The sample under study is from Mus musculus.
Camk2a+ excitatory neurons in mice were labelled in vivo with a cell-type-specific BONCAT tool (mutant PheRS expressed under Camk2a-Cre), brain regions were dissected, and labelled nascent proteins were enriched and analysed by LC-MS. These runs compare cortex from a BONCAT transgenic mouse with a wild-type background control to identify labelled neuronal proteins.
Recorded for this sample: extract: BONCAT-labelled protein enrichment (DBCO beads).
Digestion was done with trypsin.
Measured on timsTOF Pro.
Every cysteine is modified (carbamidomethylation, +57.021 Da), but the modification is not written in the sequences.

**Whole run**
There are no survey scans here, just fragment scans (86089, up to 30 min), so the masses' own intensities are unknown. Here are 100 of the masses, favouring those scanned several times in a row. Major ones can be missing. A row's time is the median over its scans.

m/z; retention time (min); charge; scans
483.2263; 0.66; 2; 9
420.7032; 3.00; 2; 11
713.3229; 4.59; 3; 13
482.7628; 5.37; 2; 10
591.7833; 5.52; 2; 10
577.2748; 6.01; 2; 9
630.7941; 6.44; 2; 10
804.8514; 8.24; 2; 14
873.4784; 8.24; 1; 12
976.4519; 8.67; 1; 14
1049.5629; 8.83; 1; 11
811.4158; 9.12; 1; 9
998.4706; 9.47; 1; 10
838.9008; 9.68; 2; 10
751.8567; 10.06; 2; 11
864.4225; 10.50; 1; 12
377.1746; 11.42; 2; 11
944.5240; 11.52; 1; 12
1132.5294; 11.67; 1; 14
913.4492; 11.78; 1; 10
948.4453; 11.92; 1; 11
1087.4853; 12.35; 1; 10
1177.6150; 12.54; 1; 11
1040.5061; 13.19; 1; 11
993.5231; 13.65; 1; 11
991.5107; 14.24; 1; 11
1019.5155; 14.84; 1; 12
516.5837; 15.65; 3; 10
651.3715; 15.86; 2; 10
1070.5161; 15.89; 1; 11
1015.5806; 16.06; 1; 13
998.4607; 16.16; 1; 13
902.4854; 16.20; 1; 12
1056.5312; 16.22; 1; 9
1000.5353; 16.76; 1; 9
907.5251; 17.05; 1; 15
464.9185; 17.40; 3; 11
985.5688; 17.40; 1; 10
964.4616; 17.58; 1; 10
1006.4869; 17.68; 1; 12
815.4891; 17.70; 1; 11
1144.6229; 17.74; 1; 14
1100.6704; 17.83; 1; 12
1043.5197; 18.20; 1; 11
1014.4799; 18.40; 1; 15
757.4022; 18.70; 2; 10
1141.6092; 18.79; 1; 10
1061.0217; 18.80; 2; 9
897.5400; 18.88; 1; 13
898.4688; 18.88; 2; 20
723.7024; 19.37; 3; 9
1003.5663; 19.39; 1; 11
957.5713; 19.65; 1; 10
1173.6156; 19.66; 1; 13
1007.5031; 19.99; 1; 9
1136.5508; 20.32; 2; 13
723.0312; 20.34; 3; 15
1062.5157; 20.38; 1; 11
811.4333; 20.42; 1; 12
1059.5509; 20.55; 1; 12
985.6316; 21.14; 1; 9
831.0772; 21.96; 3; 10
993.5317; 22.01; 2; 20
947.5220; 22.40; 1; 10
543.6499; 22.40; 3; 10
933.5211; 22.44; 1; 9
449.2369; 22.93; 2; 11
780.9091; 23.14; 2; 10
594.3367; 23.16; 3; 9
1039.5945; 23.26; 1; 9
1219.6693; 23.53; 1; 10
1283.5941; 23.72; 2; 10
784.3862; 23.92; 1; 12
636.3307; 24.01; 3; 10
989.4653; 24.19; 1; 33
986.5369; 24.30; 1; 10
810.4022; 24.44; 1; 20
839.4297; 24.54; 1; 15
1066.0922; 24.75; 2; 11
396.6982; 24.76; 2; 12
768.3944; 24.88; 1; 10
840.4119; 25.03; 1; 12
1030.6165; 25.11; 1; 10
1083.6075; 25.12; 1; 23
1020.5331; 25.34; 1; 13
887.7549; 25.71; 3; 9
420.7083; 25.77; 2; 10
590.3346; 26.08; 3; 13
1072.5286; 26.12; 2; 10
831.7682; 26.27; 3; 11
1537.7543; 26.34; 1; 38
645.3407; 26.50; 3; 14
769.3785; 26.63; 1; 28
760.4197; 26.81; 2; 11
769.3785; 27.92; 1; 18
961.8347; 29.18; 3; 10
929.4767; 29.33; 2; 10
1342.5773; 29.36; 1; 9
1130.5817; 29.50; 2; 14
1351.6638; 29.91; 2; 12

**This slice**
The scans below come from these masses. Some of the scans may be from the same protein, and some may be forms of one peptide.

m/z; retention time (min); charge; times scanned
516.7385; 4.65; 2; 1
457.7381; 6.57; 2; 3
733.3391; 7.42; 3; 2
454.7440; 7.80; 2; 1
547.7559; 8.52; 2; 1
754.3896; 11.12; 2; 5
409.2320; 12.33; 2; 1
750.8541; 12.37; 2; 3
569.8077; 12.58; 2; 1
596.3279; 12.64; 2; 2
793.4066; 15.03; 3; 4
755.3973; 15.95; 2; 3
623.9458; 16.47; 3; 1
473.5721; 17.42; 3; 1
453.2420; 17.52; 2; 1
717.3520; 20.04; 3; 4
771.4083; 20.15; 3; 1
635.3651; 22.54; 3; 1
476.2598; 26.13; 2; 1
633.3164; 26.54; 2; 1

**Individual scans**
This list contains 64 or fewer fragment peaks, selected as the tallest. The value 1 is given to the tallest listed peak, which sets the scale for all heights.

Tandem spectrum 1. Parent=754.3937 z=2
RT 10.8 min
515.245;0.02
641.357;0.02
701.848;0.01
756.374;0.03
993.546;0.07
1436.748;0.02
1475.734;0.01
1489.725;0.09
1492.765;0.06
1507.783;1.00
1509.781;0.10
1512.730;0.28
Likeliest peptide: APTGSTPGPQGTLPAR
Confidence in the match: about even, 60%
Fragment ions:
1507.783 → precursor
993.546 → y(10)
1436.748 → y(15)
515.245 → b(6)

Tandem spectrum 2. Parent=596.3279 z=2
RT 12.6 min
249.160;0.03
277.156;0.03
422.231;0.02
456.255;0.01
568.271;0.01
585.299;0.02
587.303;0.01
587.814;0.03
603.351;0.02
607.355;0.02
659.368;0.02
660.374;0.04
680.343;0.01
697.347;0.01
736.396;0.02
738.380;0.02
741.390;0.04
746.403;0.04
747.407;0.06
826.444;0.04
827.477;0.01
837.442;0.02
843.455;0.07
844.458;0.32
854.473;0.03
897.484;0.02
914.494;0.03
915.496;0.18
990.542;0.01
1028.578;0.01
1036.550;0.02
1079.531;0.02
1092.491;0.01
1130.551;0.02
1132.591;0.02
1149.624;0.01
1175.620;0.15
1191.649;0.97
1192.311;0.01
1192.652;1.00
Likeliest peptide: RGIEEVGIYR
Confidence in the match: highly likely, 90%
Fragment ions:
1192.652 → precursor isotope
1191.649 → precursor
741.390 → b(7)
587.814 → precursor-NH3++
854.473 → b(8)
585.299 → b(5)
607.355 → y(5)
736.396 → y(6)
837.442 → b(8)-NH3
568.271 → b(5)-NH3
456.255 → b(4)
Looks chimeric with: YLAPSGPSGTLK (2+), giving b(2) 277.156, y(7) 659.368, y(8) 746.403, y(9) 843.455, y(10) 914.494

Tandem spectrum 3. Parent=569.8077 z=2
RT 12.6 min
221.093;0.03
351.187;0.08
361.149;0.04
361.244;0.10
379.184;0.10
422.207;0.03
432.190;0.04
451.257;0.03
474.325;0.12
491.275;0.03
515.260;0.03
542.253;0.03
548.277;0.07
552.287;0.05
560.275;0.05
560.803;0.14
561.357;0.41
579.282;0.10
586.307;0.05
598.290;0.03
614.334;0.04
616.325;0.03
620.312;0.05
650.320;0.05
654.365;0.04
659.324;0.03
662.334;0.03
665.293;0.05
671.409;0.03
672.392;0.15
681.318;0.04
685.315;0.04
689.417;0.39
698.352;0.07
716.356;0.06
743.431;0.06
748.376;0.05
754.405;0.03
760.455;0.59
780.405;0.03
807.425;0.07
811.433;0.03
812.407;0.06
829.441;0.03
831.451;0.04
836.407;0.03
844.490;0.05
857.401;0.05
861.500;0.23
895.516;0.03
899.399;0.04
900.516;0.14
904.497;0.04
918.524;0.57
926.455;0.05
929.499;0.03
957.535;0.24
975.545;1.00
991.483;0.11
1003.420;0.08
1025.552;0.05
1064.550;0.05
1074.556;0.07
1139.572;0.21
Likeliest peptide: YGGTAQSLTLK
Confidence in the match: almost certain, 99%
Fragment ions:
975.545 → y(10)
760.455 → y(7)
918.524 → y(9)
561.357 → y(5)
689.417 → y(6)
957.535 → y(10)-H2O
861.500 → y(8)
672.392 → y(6)-NH3
900.516 → y(9)-H2O
560.803 → precursor-H2O++
474.325 → y(4)
361.244 → y(3)
743.431 → y(7)-NH3
665.293 → b(7)
361.149 → b(4)-H2O
432.190 → b(5)-H2O
671.409 → y(6)-H2O
221.093 → b(2)
451.257 → y(9)-NH3++

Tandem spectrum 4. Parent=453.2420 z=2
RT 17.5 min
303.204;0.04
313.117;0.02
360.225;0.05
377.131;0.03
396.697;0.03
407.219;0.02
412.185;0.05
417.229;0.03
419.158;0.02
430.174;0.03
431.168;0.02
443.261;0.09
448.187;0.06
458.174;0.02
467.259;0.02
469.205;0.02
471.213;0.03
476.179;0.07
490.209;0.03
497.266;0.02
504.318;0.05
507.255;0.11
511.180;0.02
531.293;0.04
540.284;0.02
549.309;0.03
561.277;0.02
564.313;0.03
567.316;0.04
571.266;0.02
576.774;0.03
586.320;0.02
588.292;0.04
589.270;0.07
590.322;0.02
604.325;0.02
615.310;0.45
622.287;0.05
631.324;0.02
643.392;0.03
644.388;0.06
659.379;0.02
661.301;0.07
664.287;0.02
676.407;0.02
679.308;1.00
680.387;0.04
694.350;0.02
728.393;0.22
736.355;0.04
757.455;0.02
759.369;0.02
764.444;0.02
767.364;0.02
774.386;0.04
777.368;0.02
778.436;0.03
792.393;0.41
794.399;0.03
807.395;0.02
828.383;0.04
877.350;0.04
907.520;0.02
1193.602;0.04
Likeliest peptide: IIGDM(+15.99)GVGK
Confidence in the match: almost certain, 99%
Fragment ions:
679.308 → y(7)
615.310 → y(7)-CH4SO
792.393 → y(8)
728.393 → y(8)-CH4SO
507.255 → y(5)
443.261 → y(5)-CH4SO
661.301 → y(7)-H2O
360.225 → y(4)
622.287 → y(6)
774.386 → y(8)-H2O
303.204 → y(3)
396.697 → y(8)++
759.369 → b(8)
419.158 → internal DM(+15.99)GV

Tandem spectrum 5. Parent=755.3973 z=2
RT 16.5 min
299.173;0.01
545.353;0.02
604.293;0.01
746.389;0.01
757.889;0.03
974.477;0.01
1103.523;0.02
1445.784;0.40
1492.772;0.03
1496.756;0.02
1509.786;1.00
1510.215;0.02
Likeliest peptide: GAAGALM(+15.99)VYDITRR
Confidence in the match: about even, 60%
Fragment ions:
1509.786 → precursor
545.353 → y(4)
746.389 → precursor-H2O++

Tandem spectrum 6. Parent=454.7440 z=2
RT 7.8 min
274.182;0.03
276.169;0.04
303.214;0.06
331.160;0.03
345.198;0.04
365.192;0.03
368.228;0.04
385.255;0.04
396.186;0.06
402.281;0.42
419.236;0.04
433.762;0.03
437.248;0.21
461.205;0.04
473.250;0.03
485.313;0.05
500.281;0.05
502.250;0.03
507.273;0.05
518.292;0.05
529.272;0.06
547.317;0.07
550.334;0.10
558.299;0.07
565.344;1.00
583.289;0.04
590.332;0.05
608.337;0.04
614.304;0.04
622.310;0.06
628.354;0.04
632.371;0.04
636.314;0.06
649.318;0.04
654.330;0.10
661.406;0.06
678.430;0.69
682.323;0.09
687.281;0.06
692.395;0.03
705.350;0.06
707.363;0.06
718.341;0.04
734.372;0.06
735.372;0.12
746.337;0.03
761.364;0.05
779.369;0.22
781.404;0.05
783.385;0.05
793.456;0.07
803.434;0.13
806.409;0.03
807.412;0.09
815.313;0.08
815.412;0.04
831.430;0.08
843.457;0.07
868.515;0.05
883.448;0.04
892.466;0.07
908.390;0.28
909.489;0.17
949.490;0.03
Likeliest peptide: DDLYVRK
Confidence in the match: almost certain, 99%
Fragment ions:
565.344 → y(4)
678.430 → y(5)
402.281 → y(3)
793.456 → y(6)
661.406 → y(5)-NH3
303.214 → y(2)
385.255 → y(3)-NH3

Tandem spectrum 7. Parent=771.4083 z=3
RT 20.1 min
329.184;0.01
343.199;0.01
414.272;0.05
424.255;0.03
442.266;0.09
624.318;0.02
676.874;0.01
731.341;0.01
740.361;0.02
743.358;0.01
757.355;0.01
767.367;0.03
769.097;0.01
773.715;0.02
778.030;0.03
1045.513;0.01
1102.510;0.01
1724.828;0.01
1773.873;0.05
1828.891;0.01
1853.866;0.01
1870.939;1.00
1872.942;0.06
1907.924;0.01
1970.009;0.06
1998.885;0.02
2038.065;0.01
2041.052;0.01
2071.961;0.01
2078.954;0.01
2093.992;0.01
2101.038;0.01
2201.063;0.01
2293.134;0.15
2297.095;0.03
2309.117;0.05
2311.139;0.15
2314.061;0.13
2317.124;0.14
Likeliest peptide: LGTAVPPISFKPGPCSEADLQK
Confidence in the match: about even, 60%
Fragment ions:
1870.939 → y(17)
442.266 → b(5)
1970.009 → y(18)
414.272 → a(5)
1773.873 → y(16)
424.255 → b(5)-H2O
343.199 → b(4)
1907.924 → b(19)-NH3
2041.052 → y(19)
329.184 → internal GTAV

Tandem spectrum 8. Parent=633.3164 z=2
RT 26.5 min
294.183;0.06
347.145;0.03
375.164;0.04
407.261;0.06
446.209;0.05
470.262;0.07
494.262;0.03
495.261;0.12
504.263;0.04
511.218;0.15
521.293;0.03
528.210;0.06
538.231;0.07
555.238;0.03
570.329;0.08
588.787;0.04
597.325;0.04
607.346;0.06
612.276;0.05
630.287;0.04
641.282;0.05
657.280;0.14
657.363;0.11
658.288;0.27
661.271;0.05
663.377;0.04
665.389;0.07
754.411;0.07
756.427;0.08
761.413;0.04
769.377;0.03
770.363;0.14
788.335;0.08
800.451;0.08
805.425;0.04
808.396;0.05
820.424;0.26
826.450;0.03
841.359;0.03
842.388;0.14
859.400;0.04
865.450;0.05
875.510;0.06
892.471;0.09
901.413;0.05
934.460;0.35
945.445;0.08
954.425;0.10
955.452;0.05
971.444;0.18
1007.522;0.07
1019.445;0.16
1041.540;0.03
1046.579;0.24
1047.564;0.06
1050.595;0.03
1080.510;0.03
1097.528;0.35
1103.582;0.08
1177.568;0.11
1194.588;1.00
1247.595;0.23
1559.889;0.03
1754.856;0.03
Likeliest peptide: APYNYSYIFK
Confidence in the match: almost certain, 99%
Fragment ions:
1194.588 → y(9)
1097.528 → y(8)
934.460 → y(7)
820.424 → y(6)
657.363 → y(5)
1177.568 → y(9)-NH3
954.425 → b(8)-H2O
570.329 → y(4)
538.231 → internal PYNY
407.261 → y(3)
528.210 → internal YNYS
294.183 → y(2)
446.209 → b(4)
375.164 → internal PYN
588.787 → y(9)-H2O++
841.359 → b(7)-H2O
1080.510 → y(8)-NH3

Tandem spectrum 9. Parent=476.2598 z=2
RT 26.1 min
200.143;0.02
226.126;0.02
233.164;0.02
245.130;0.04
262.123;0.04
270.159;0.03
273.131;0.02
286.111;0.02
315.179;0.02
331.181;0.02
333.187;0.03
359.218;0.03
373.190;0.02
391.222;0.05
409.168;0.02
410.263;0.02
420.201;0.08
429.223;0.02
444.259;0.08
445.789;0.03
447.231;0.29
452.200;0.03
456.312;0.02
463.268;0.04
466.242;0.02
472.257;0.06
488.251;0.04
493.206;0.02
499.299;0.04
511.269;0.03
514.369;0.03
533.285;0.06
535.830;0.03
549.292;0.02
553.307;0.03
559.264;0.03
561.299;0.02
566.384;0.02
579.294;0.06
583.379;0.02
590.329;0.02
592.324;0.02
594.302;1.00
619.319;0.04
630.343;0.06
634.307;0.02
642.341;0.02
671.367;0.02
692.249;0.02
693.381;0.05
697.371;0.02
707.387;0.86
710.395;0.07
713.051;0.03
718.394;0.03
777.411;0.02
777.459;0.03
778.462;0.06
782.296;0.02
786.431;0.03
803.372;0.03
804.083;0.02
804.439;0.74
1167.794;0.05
Likeliest peptide: FPLFGGWK
Confidence in the match: almost certain, 99%
Fragment ions:
594.302 → y(5)
707.387 → y(6)
804.439 → y(7)
447.231 → y(4)
472.257 → internal PLFGG
619.319 → b(6)
245.130 → b(2)
333.187 → y(2)
315.179 → y(2)-H2O
429.223 → y(4)-H2O
373.190 → y(3)-NH3

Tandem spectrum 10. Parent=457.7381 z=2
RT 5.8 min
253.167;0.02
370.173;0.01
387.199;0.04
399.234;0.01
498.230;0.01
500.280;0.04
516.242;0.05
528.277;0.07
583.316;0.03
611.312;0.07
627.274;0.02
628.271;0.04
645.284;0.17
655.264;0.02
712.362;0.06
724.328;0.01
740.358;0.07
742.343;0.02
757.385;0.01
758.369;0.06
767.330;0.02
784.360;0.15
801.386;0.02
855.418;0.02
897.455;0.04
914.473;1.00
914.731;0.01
Likeliest peptide: LREET(-18.01)ER
Confidence in the match: more likely than not, 80%
Lower-ranked matches: LREETE(-18.01)R, less likely, 10%
Fragment ions (best match):
914.473 → precursor
645.284 → y(5)
784.360 → y(6)-NH3
740.358 → b(6)
611.312 → b(5)
528.277 → b(4)
712.362 → a(6)
516.242 → y(4)
500.280 → a(4)
387.199 → y(3)
583.316 → a(5)
627.274 → y(5)-H2O
801.386 → y(6)
253.167 → b(2)-NH3
399.234 → b(3)
498.230 → y(4)-H2O
370.173 → y(3)-NH3

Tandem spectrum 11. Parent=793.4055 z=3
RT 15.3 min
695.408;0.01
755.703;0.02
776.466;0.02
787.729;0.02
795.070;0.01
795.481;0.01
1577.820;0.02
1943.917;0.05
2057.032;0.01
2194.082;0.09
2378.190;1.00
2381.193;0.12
Likeliest peptide: LAHLGVQIKGEDEEDNNLEVR
Confidence in the match: about even, 60%
Fragment ions:
2378.190 → precursor
2194.082 → y(19)
1943.917 → y(17)
755.703 → y(20)+++
787.729 → precursor-NH3+++
2057.032 → y(18)

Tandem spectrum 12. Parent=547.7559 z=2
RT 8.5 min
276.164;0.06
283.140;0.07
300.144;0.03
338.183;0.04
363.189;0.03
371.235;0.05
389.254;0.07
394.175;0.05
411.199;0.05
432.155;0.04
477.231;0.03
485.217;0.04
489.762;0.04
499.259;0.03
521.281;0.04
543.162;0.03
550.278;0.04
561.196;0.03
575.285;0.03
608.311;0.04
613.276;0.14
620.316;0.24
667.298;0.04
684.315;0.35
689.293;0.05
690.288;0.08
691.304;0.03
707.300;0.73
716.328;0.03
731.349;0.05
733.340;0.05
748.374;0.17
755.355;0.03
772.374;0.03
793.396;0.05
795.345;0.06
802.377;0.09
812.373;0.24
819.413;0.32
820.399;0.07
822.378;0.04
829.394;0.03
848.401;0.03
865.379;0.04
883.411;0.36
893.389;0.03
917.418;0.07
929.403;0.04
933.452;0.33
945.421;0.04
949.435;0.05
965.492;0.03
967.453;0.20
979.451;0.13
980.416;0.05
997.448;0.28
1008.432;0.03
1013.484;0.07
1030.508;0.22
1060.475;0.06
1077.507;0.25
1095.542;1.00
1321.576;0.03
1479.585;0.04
Likeliest peptide: PNAQAQM(+15.99)YR
Confidence in the match: almost certain, 99%
Fragment ions:
883.411 → y(7)
684.315 → y(5)
933.452 → y(8)-CH4SO
819.413 → y(7)-CH4SO
997.448 → y(8)
812.373 → y(6)
620.316 → y(5)-CH4SO
748.374 → y(6)-CH4SO
613.276 → y(4)
283.140 → b(3)
795.345 → y(6)-NH3
411.199 → b(4)
394.175 → b(4)-NH3
485.217 → y(3)
338.183 → y(2)

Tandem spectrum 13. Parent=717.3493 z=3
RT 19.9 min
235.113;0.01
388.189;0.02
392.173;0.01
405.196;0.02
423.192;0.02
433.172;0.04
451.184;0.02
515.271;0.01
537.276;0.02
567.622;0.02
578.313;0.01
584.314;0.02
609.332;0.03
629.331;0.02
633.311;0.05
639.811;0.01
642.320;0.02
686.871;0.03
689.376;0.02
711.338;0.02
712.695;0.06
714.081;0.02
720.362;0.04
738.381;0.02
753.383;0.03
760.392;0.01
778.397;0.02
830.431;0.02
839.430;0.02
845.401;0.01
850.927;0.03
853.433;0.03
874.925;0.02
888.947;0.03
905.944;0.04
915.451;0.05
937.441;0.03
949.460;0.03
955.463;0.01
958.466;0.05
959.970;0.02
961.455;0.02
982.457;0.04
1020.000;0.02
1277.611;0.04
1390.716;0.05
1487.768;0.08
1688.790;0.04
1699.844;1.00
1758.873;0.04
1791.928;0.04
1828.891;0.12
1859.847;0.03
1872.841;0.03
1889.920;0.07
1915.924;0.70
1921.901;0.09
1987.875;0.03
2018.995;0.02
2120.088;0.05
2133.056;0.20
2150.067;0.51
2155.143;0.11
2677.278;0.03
Likeliest peptide: SFSEPDDAVERDIILQCR
Confidence in the match: highly likely, 90%
Fragment ions:
1699.844 → y(14)
1915.924 → y(16)
1828.891 → y(15)
1487.768 → y(12)
958.466 → y(16)++
433.172 → b(4)-H2O
905.944 → y(15)-H2O++
686.871 → y(11)++
949.460 → y(16)-H2O++
711.338 → precursor-H2O+++
689.376 → y(5)
423.192 → a(4)
451.184 → b(4)

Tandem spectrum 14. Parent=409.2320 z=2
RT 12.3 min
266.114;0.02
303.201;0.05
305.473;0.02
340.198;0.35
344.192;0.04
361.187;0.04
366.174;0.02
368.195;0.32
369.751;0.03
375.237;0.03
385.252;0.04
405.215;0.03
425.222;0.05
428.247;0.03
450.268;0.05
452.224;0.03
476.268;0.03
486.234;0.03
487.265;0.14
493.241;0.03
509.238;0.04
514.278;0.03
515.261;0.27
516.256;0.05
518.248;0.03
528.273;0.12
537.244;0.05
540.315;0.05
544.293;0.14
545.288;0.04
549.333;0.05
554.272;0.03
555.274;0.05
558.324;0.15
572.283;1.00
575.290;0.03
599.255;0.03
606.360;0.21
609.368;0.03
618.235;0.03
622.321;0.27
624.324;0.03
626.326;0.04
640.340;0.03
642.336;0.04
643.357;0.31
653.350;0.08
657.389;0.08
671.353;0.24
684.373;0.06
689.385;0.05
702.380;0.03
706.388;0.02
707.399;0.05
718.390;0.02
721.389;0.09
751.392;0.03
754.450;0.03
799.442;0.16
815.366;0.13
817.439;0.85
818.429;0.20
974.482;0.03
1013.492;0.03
Likeliest peptide: QT(-18.01)GVFGVK
Confidence in the match: highly likely, 85%
Fragment ions:
572.283 → b(6)
340.198 → a(4)
368.195 → b(4)
643.357 → a(7)
515.261 → b(5)
671.353 → b(7)
606.360 → y(6)
487.265 → a(5)
653.350 → b(7)-H2O
303.201 → y(3)
450.268 → y(4)
689.385 → y(7)
549.333 → y(5)
361.187 → internal GVFG
554.272 → b(6)-H2O

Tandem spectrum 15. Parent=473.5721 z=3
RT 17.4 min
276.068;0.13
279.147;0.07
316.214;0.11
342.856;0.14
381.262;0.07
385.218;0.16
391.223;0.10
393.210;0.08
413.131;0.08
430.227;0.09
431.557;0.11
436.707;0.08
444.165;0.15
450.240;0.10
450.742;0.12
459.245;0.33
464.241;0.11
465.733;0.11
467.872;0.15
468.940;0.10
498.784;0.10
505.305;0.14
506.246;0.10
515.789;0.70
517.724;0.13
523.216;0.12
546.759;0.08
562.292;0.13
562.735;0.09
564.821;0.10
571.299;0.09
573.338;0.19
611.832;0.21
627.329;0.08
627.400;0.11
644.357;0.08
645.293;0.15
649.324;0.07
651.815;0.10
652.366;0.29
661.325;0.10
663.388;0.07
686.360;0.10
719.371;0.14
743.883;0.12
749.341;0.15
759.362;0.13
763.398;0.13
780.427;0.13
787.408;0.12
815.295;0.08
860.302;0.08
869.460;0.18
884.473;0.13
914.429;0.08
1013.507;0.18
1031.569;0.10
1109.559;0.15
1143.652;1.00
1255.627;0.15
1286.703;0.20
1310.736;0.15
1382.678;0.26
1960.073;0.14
Likeliest peptide: (+27.99)-SCLLHQFTEKK
Confidence in the match: more likely than not, 75%
Lower-ranked matches: S(+27.99)CLLHQFTEKK, less likely, 10%
Fragment ions (best match):
1143.652 → y(9)
515.789 → y(8)++
459.245 → y(7)++
652.366 → y(5)
749.341 → b(6)-H2O
505.305 → y(4)
276.068 → b(2)
780.427 → y(6)
763.398 → y(6)-NH3
450.240 → y(7)-H2O++
914.429 → b(7)

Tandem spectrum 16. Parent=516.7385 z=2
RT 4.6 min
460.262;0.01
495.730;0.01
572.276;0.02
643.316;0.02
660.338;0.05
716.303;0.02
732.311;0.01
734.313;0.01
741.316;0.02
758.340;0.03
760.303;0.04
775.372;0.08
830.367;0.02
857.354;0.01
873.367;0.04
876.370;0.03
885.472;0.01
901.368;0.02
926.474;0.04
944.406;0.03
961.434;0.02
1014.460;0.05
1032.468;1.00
Likeliest peptide: AADDAERER
Confidence in the match: almost certain, 99%
Fragment ions:
1032.468 → precursor
775.372 → y(6)
660.338 → y(5)
873.367 → y(7)-NH3
758.340 → y(6)-NH3
944.406 → y(8)-NH3
572.276 → y(4)-NH3
643.316 → y(5)-NH3
961.434 → y(8)
460.262 → y(3)

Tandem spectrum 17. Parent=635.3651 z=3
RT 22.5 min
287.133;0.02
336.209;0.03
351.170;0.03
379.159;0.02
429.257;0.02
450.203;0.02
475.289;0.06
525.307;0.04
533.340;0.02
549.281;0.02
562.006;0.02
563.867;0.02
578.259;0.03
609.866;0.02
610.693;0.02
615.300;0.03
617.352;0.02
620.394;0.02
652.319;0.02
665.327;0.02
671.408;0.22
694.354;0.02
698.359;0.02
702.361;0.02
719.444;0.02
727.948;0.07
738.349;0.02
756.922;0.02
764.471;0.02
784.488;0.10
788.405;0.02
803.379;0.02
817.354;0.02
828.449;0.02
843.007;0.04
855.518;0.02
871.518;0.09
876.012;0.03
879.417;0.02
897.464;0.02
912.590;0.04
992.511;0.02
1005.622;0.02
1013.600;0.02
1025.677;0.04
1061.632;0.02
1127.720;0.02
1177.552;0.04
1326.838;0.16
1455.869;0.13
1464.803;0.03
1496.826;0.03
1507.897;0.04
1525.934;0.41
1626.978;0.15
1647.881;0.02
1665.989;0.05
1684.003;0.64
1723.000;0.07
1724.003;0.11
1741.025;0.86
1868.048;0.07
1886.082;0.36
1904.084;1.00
Compared with scan 3, this peptide measures about 765.47 Da heavier. Moved by the same mass: scan 3's y(5) to 1326.838 (y(12) here), y(7) to 1525.934 (y(14) here), y(8) to 1626.978 (y(15) here), y(9) to 1684.003 (y(16) here), y(10) to 1741.025 (y(17) here).
Likeliest peptide: YGGTAQSLTLKLPVTINK
Confidence in the match: almost certain, 99%
Fragment ions:
1904.084 → precursor
1741.025 → y(17)
1684.003 → y(16)
1525.934 → y(14)
671.408 → y(6)
1326.838 → y(12)
1626.978 → y(15)
1724.003 → y(17)-NH3
784.488 → y(7)
1723.000 → y(17)-H2O
727.948 → y(13)++
475.289 → y(4)
1665.989 → y(16)-H2O
912.590 → y(8)
1025.677 → y(9)
525.307 → internal PVTIN
1507.897 → y(14)-H2O
578.259 → b(6)
336.209 → y(6)++
351.170 → a(4)
719.444 → y(13)-NH3++
563.867 → y(10)++
756.922 → b(15)-H2O++
379.159 → b(4)
617.352 → b(12)++
620.394 → y(11)++
879.417 → b(9)
992.511 → b(10)
450.203 → b(5)
287.133 → internal AQS
562.006 → y(16)+++

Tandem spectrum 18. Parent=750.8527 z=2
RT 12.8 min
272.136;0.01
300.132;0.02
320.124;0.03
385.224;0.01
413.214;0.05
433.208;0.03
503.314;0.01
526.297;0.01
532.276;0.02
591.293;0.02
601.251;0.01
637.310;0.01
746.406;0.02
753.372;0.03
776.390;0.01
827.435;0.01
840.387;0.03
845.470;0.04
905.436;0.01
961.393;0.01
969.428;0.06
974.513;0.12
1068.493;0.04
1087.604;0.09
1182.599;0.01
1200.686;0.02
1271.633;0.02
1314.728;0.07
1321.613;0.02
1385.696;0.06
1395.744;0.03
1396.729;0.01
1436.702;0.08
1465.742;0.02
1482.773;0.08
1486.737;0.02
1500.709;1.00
Likeliest peptide: DGFLVEM(+15.99)SESSRK
Confidence in the match: highly likely, 90%
Fragment ions:
969.428 → y(8)
1068.493 → y(9)
320.124 → b(3)
840.387 → y(7)
433.208 → b(4)
591.293 → y(10)++
532.276 → b(5)
776.390 → y(7)-CH4SO
905.436 → y(8)-CH4SO
Looks chimeric with: NANLIEVNEEVKK (2+), giving b(3) 300.132, b(4) 413.214, b(5) 526.297, y(6) 746.406, y(7) 845.470, y(8) 974.513, y(9) 1087.604, y(10) 1200.686, y(11) 1314.728

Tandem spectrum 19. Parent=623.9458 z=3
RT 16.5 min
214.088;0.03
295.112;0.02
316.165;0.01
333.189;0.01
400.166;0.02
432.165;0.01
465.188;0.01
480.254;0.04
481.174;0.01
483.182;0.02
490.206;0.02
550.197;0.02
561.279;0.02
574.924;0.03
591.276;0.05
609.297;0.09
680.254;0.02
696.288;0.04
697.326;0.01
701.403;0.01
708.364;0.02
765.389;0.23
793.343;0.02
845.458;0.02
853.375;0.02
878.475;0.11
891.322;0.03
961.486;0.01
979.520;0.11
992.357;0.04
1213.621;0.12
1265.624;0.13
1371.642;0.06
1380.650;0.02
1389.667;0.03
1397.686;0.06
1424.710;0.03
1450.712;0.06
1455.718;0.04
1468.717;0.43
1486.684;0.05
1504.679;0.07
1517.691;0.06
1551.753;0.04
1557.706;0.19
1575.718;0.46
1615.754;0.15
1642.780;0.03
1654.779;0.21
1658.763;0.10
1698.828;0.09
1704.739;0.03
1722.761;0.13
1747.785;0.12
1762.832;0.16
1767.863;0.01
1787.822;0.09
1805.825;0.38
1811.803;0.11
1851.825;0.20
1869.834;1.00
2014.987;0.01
Likeliest peptide: FM(+15.99)ADCPH(+15.99)TIGVEFGTR
Confidence in the match: about even, 45%
Lower-ranked matches: FM(+15.99)ADCP(+15.99)HTIGVEFGTR, less likely, 30%
Fragment ions (best match):
1869.834 → precursor
1575.718 → y(14)
765.389 → y(7)
1557.706 → y(14)-H2O
1722.761 → y(15)
979.520 → y(9)
878.475 → y(8)
1658.763 → y(15)-CH4SO
609.297 → y(5)
1504.679 → y(13)
1371.642 → y(12)-H2O
1486.684 → y(13)-H2O
480.254 → y(4)
992.357 → b(8)
574.924 → y(15)+++
1704.739 → y(15)-H2O
1389.667 → y(12)
891.322 → b(7)
295.112 → b(2)
708.364 → y(6)
853.375 → y(15)-NH3++
481.174 → b(4)
333.189 → y(3)
316.165 → y(3)-NH3

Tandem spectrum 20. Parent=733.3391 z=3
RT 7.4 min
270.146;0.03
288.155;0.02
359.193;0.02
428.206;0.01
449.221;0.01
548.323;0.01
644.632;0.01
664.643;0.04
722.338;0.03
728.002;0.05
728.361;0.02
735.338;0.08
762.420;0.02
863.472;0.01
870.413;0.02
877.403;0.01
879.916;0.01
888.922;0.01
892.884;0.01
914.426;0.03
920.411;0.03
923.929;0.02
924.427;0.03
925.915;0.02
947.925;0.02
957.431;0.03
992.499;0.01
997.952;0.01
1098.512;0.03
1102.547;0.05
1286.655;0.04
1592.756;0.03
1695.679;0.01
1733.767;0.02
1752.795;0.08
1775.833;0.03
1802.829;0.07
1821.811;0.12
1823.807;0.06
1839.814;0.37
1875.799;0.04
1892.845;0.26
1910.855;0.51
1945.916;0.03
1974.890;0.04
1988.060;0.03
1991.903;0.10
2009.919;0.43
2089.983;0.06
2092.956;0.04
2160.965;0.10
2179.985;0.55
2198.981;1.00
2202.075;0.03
Likeliest peptide: ISSAHDCISFM(+15.99)QAGCELKK
Confidence in the match: about even, 60%
Fragment ions:
1910.855 → y(16)
1839.814 → y(15)
1892.845 → y(16)-H2O
1821.811 → y(15)-H2O
920.411 → y(15)++
270.146 → b(3)-H2O
359.193 → b(4)
288.155 → b(3)

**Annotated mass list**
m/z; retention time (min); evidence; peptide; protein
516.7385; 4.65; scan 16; AADDAERER; Csnk1d
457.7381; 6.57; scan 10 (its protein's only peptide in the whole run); LREET(-18.01)ER (site uncertain); Dnm2 (rests on one peptide)
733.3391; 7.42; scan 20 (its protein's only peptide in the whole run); ISSAHDCISFM(+15.99)QAGCELKK (uncertain); Plcl1, if the peptide is right (rests on one peptide)
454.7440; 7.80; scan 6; DDLYVRK; Lmo7
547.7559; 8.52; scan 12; PNAQAQM(+15.99)YR; Ap2a1
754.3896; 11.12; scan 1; APTGSTPGPQGTLPAR (uncertain); Dido1, if the peptide is right
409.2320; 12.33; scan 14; QT(-18.01)GVFGVK; Abr (or a close relative)
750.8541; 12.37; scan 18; DGFLVEM(+15.99)SESSRK; Abr
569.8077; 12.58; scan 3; YGGTAQSLTLK; Ap2a1
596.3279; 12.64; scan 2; RGIEEVGIYR; Abr
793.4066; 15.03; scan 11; LAHLGVQIKGEDEEDNNLEVR (uncertain); Rpn1, if the peptide is right
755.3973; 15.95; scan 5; GAAGALM(+15.99)VYDITRR (uncertain); Rab14, if the peptide is right
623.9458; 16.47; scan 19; FM(+15.99)ADCPH(+15.99)TIGVEFGTR (only a guess); Rab14, if the peptide is right
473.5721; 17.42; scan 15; (+27.99)-SCLLHQFTEKK (site uncertain); Rab14
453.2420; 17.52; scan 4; IIGDM(+15.99)GVGK; Rab14
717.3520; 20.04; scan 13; SFSEPDDAVERDIILQCR; Lmo7
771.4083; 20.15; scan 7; LGTAVPPISFKPGPCSEADLQK (uncertain); Lmo7, if the peptide is right
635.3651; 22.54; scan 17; YGGTAQSLTLKLPVTINK; Ap2a1
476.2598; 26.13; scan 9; FPLFGGWK; Rpn1
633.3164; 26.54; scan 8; APYNYSYIFK; Rab14

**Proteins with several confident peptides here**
- Scans 2, 14 and 18: 3 peptides of Active breakpoint cluster region-related protein (Abr, Q5SSL4). These scans cover residues 305-317, 641-648 and 674-683 of its 859 residues. 1 of the peptides could also come from a close relative.
- Scans 3, 12 and 17: 3 peptides of AP-2 complex subunit alpha-1 (Ap2a1, P17426). These scans cover residues 846-863 and 947-955 of its 977 residues.
- Scans 4, 8 and 15: 3 peptides of Ras-related protein Rab-14 (Rab14, Q91V41). These scans cover residues 4-13 and 16-35 of its 215 residues. Scans 5 and 19 may belong here too.
- Scans 6 and 13: 2 peptides of LIM domain only 7 (Lmo7, A0AAQ4VMW3). These scans cover residues 347-353 and 486-503 of its 1713 residues. Scan 7 may belong here too.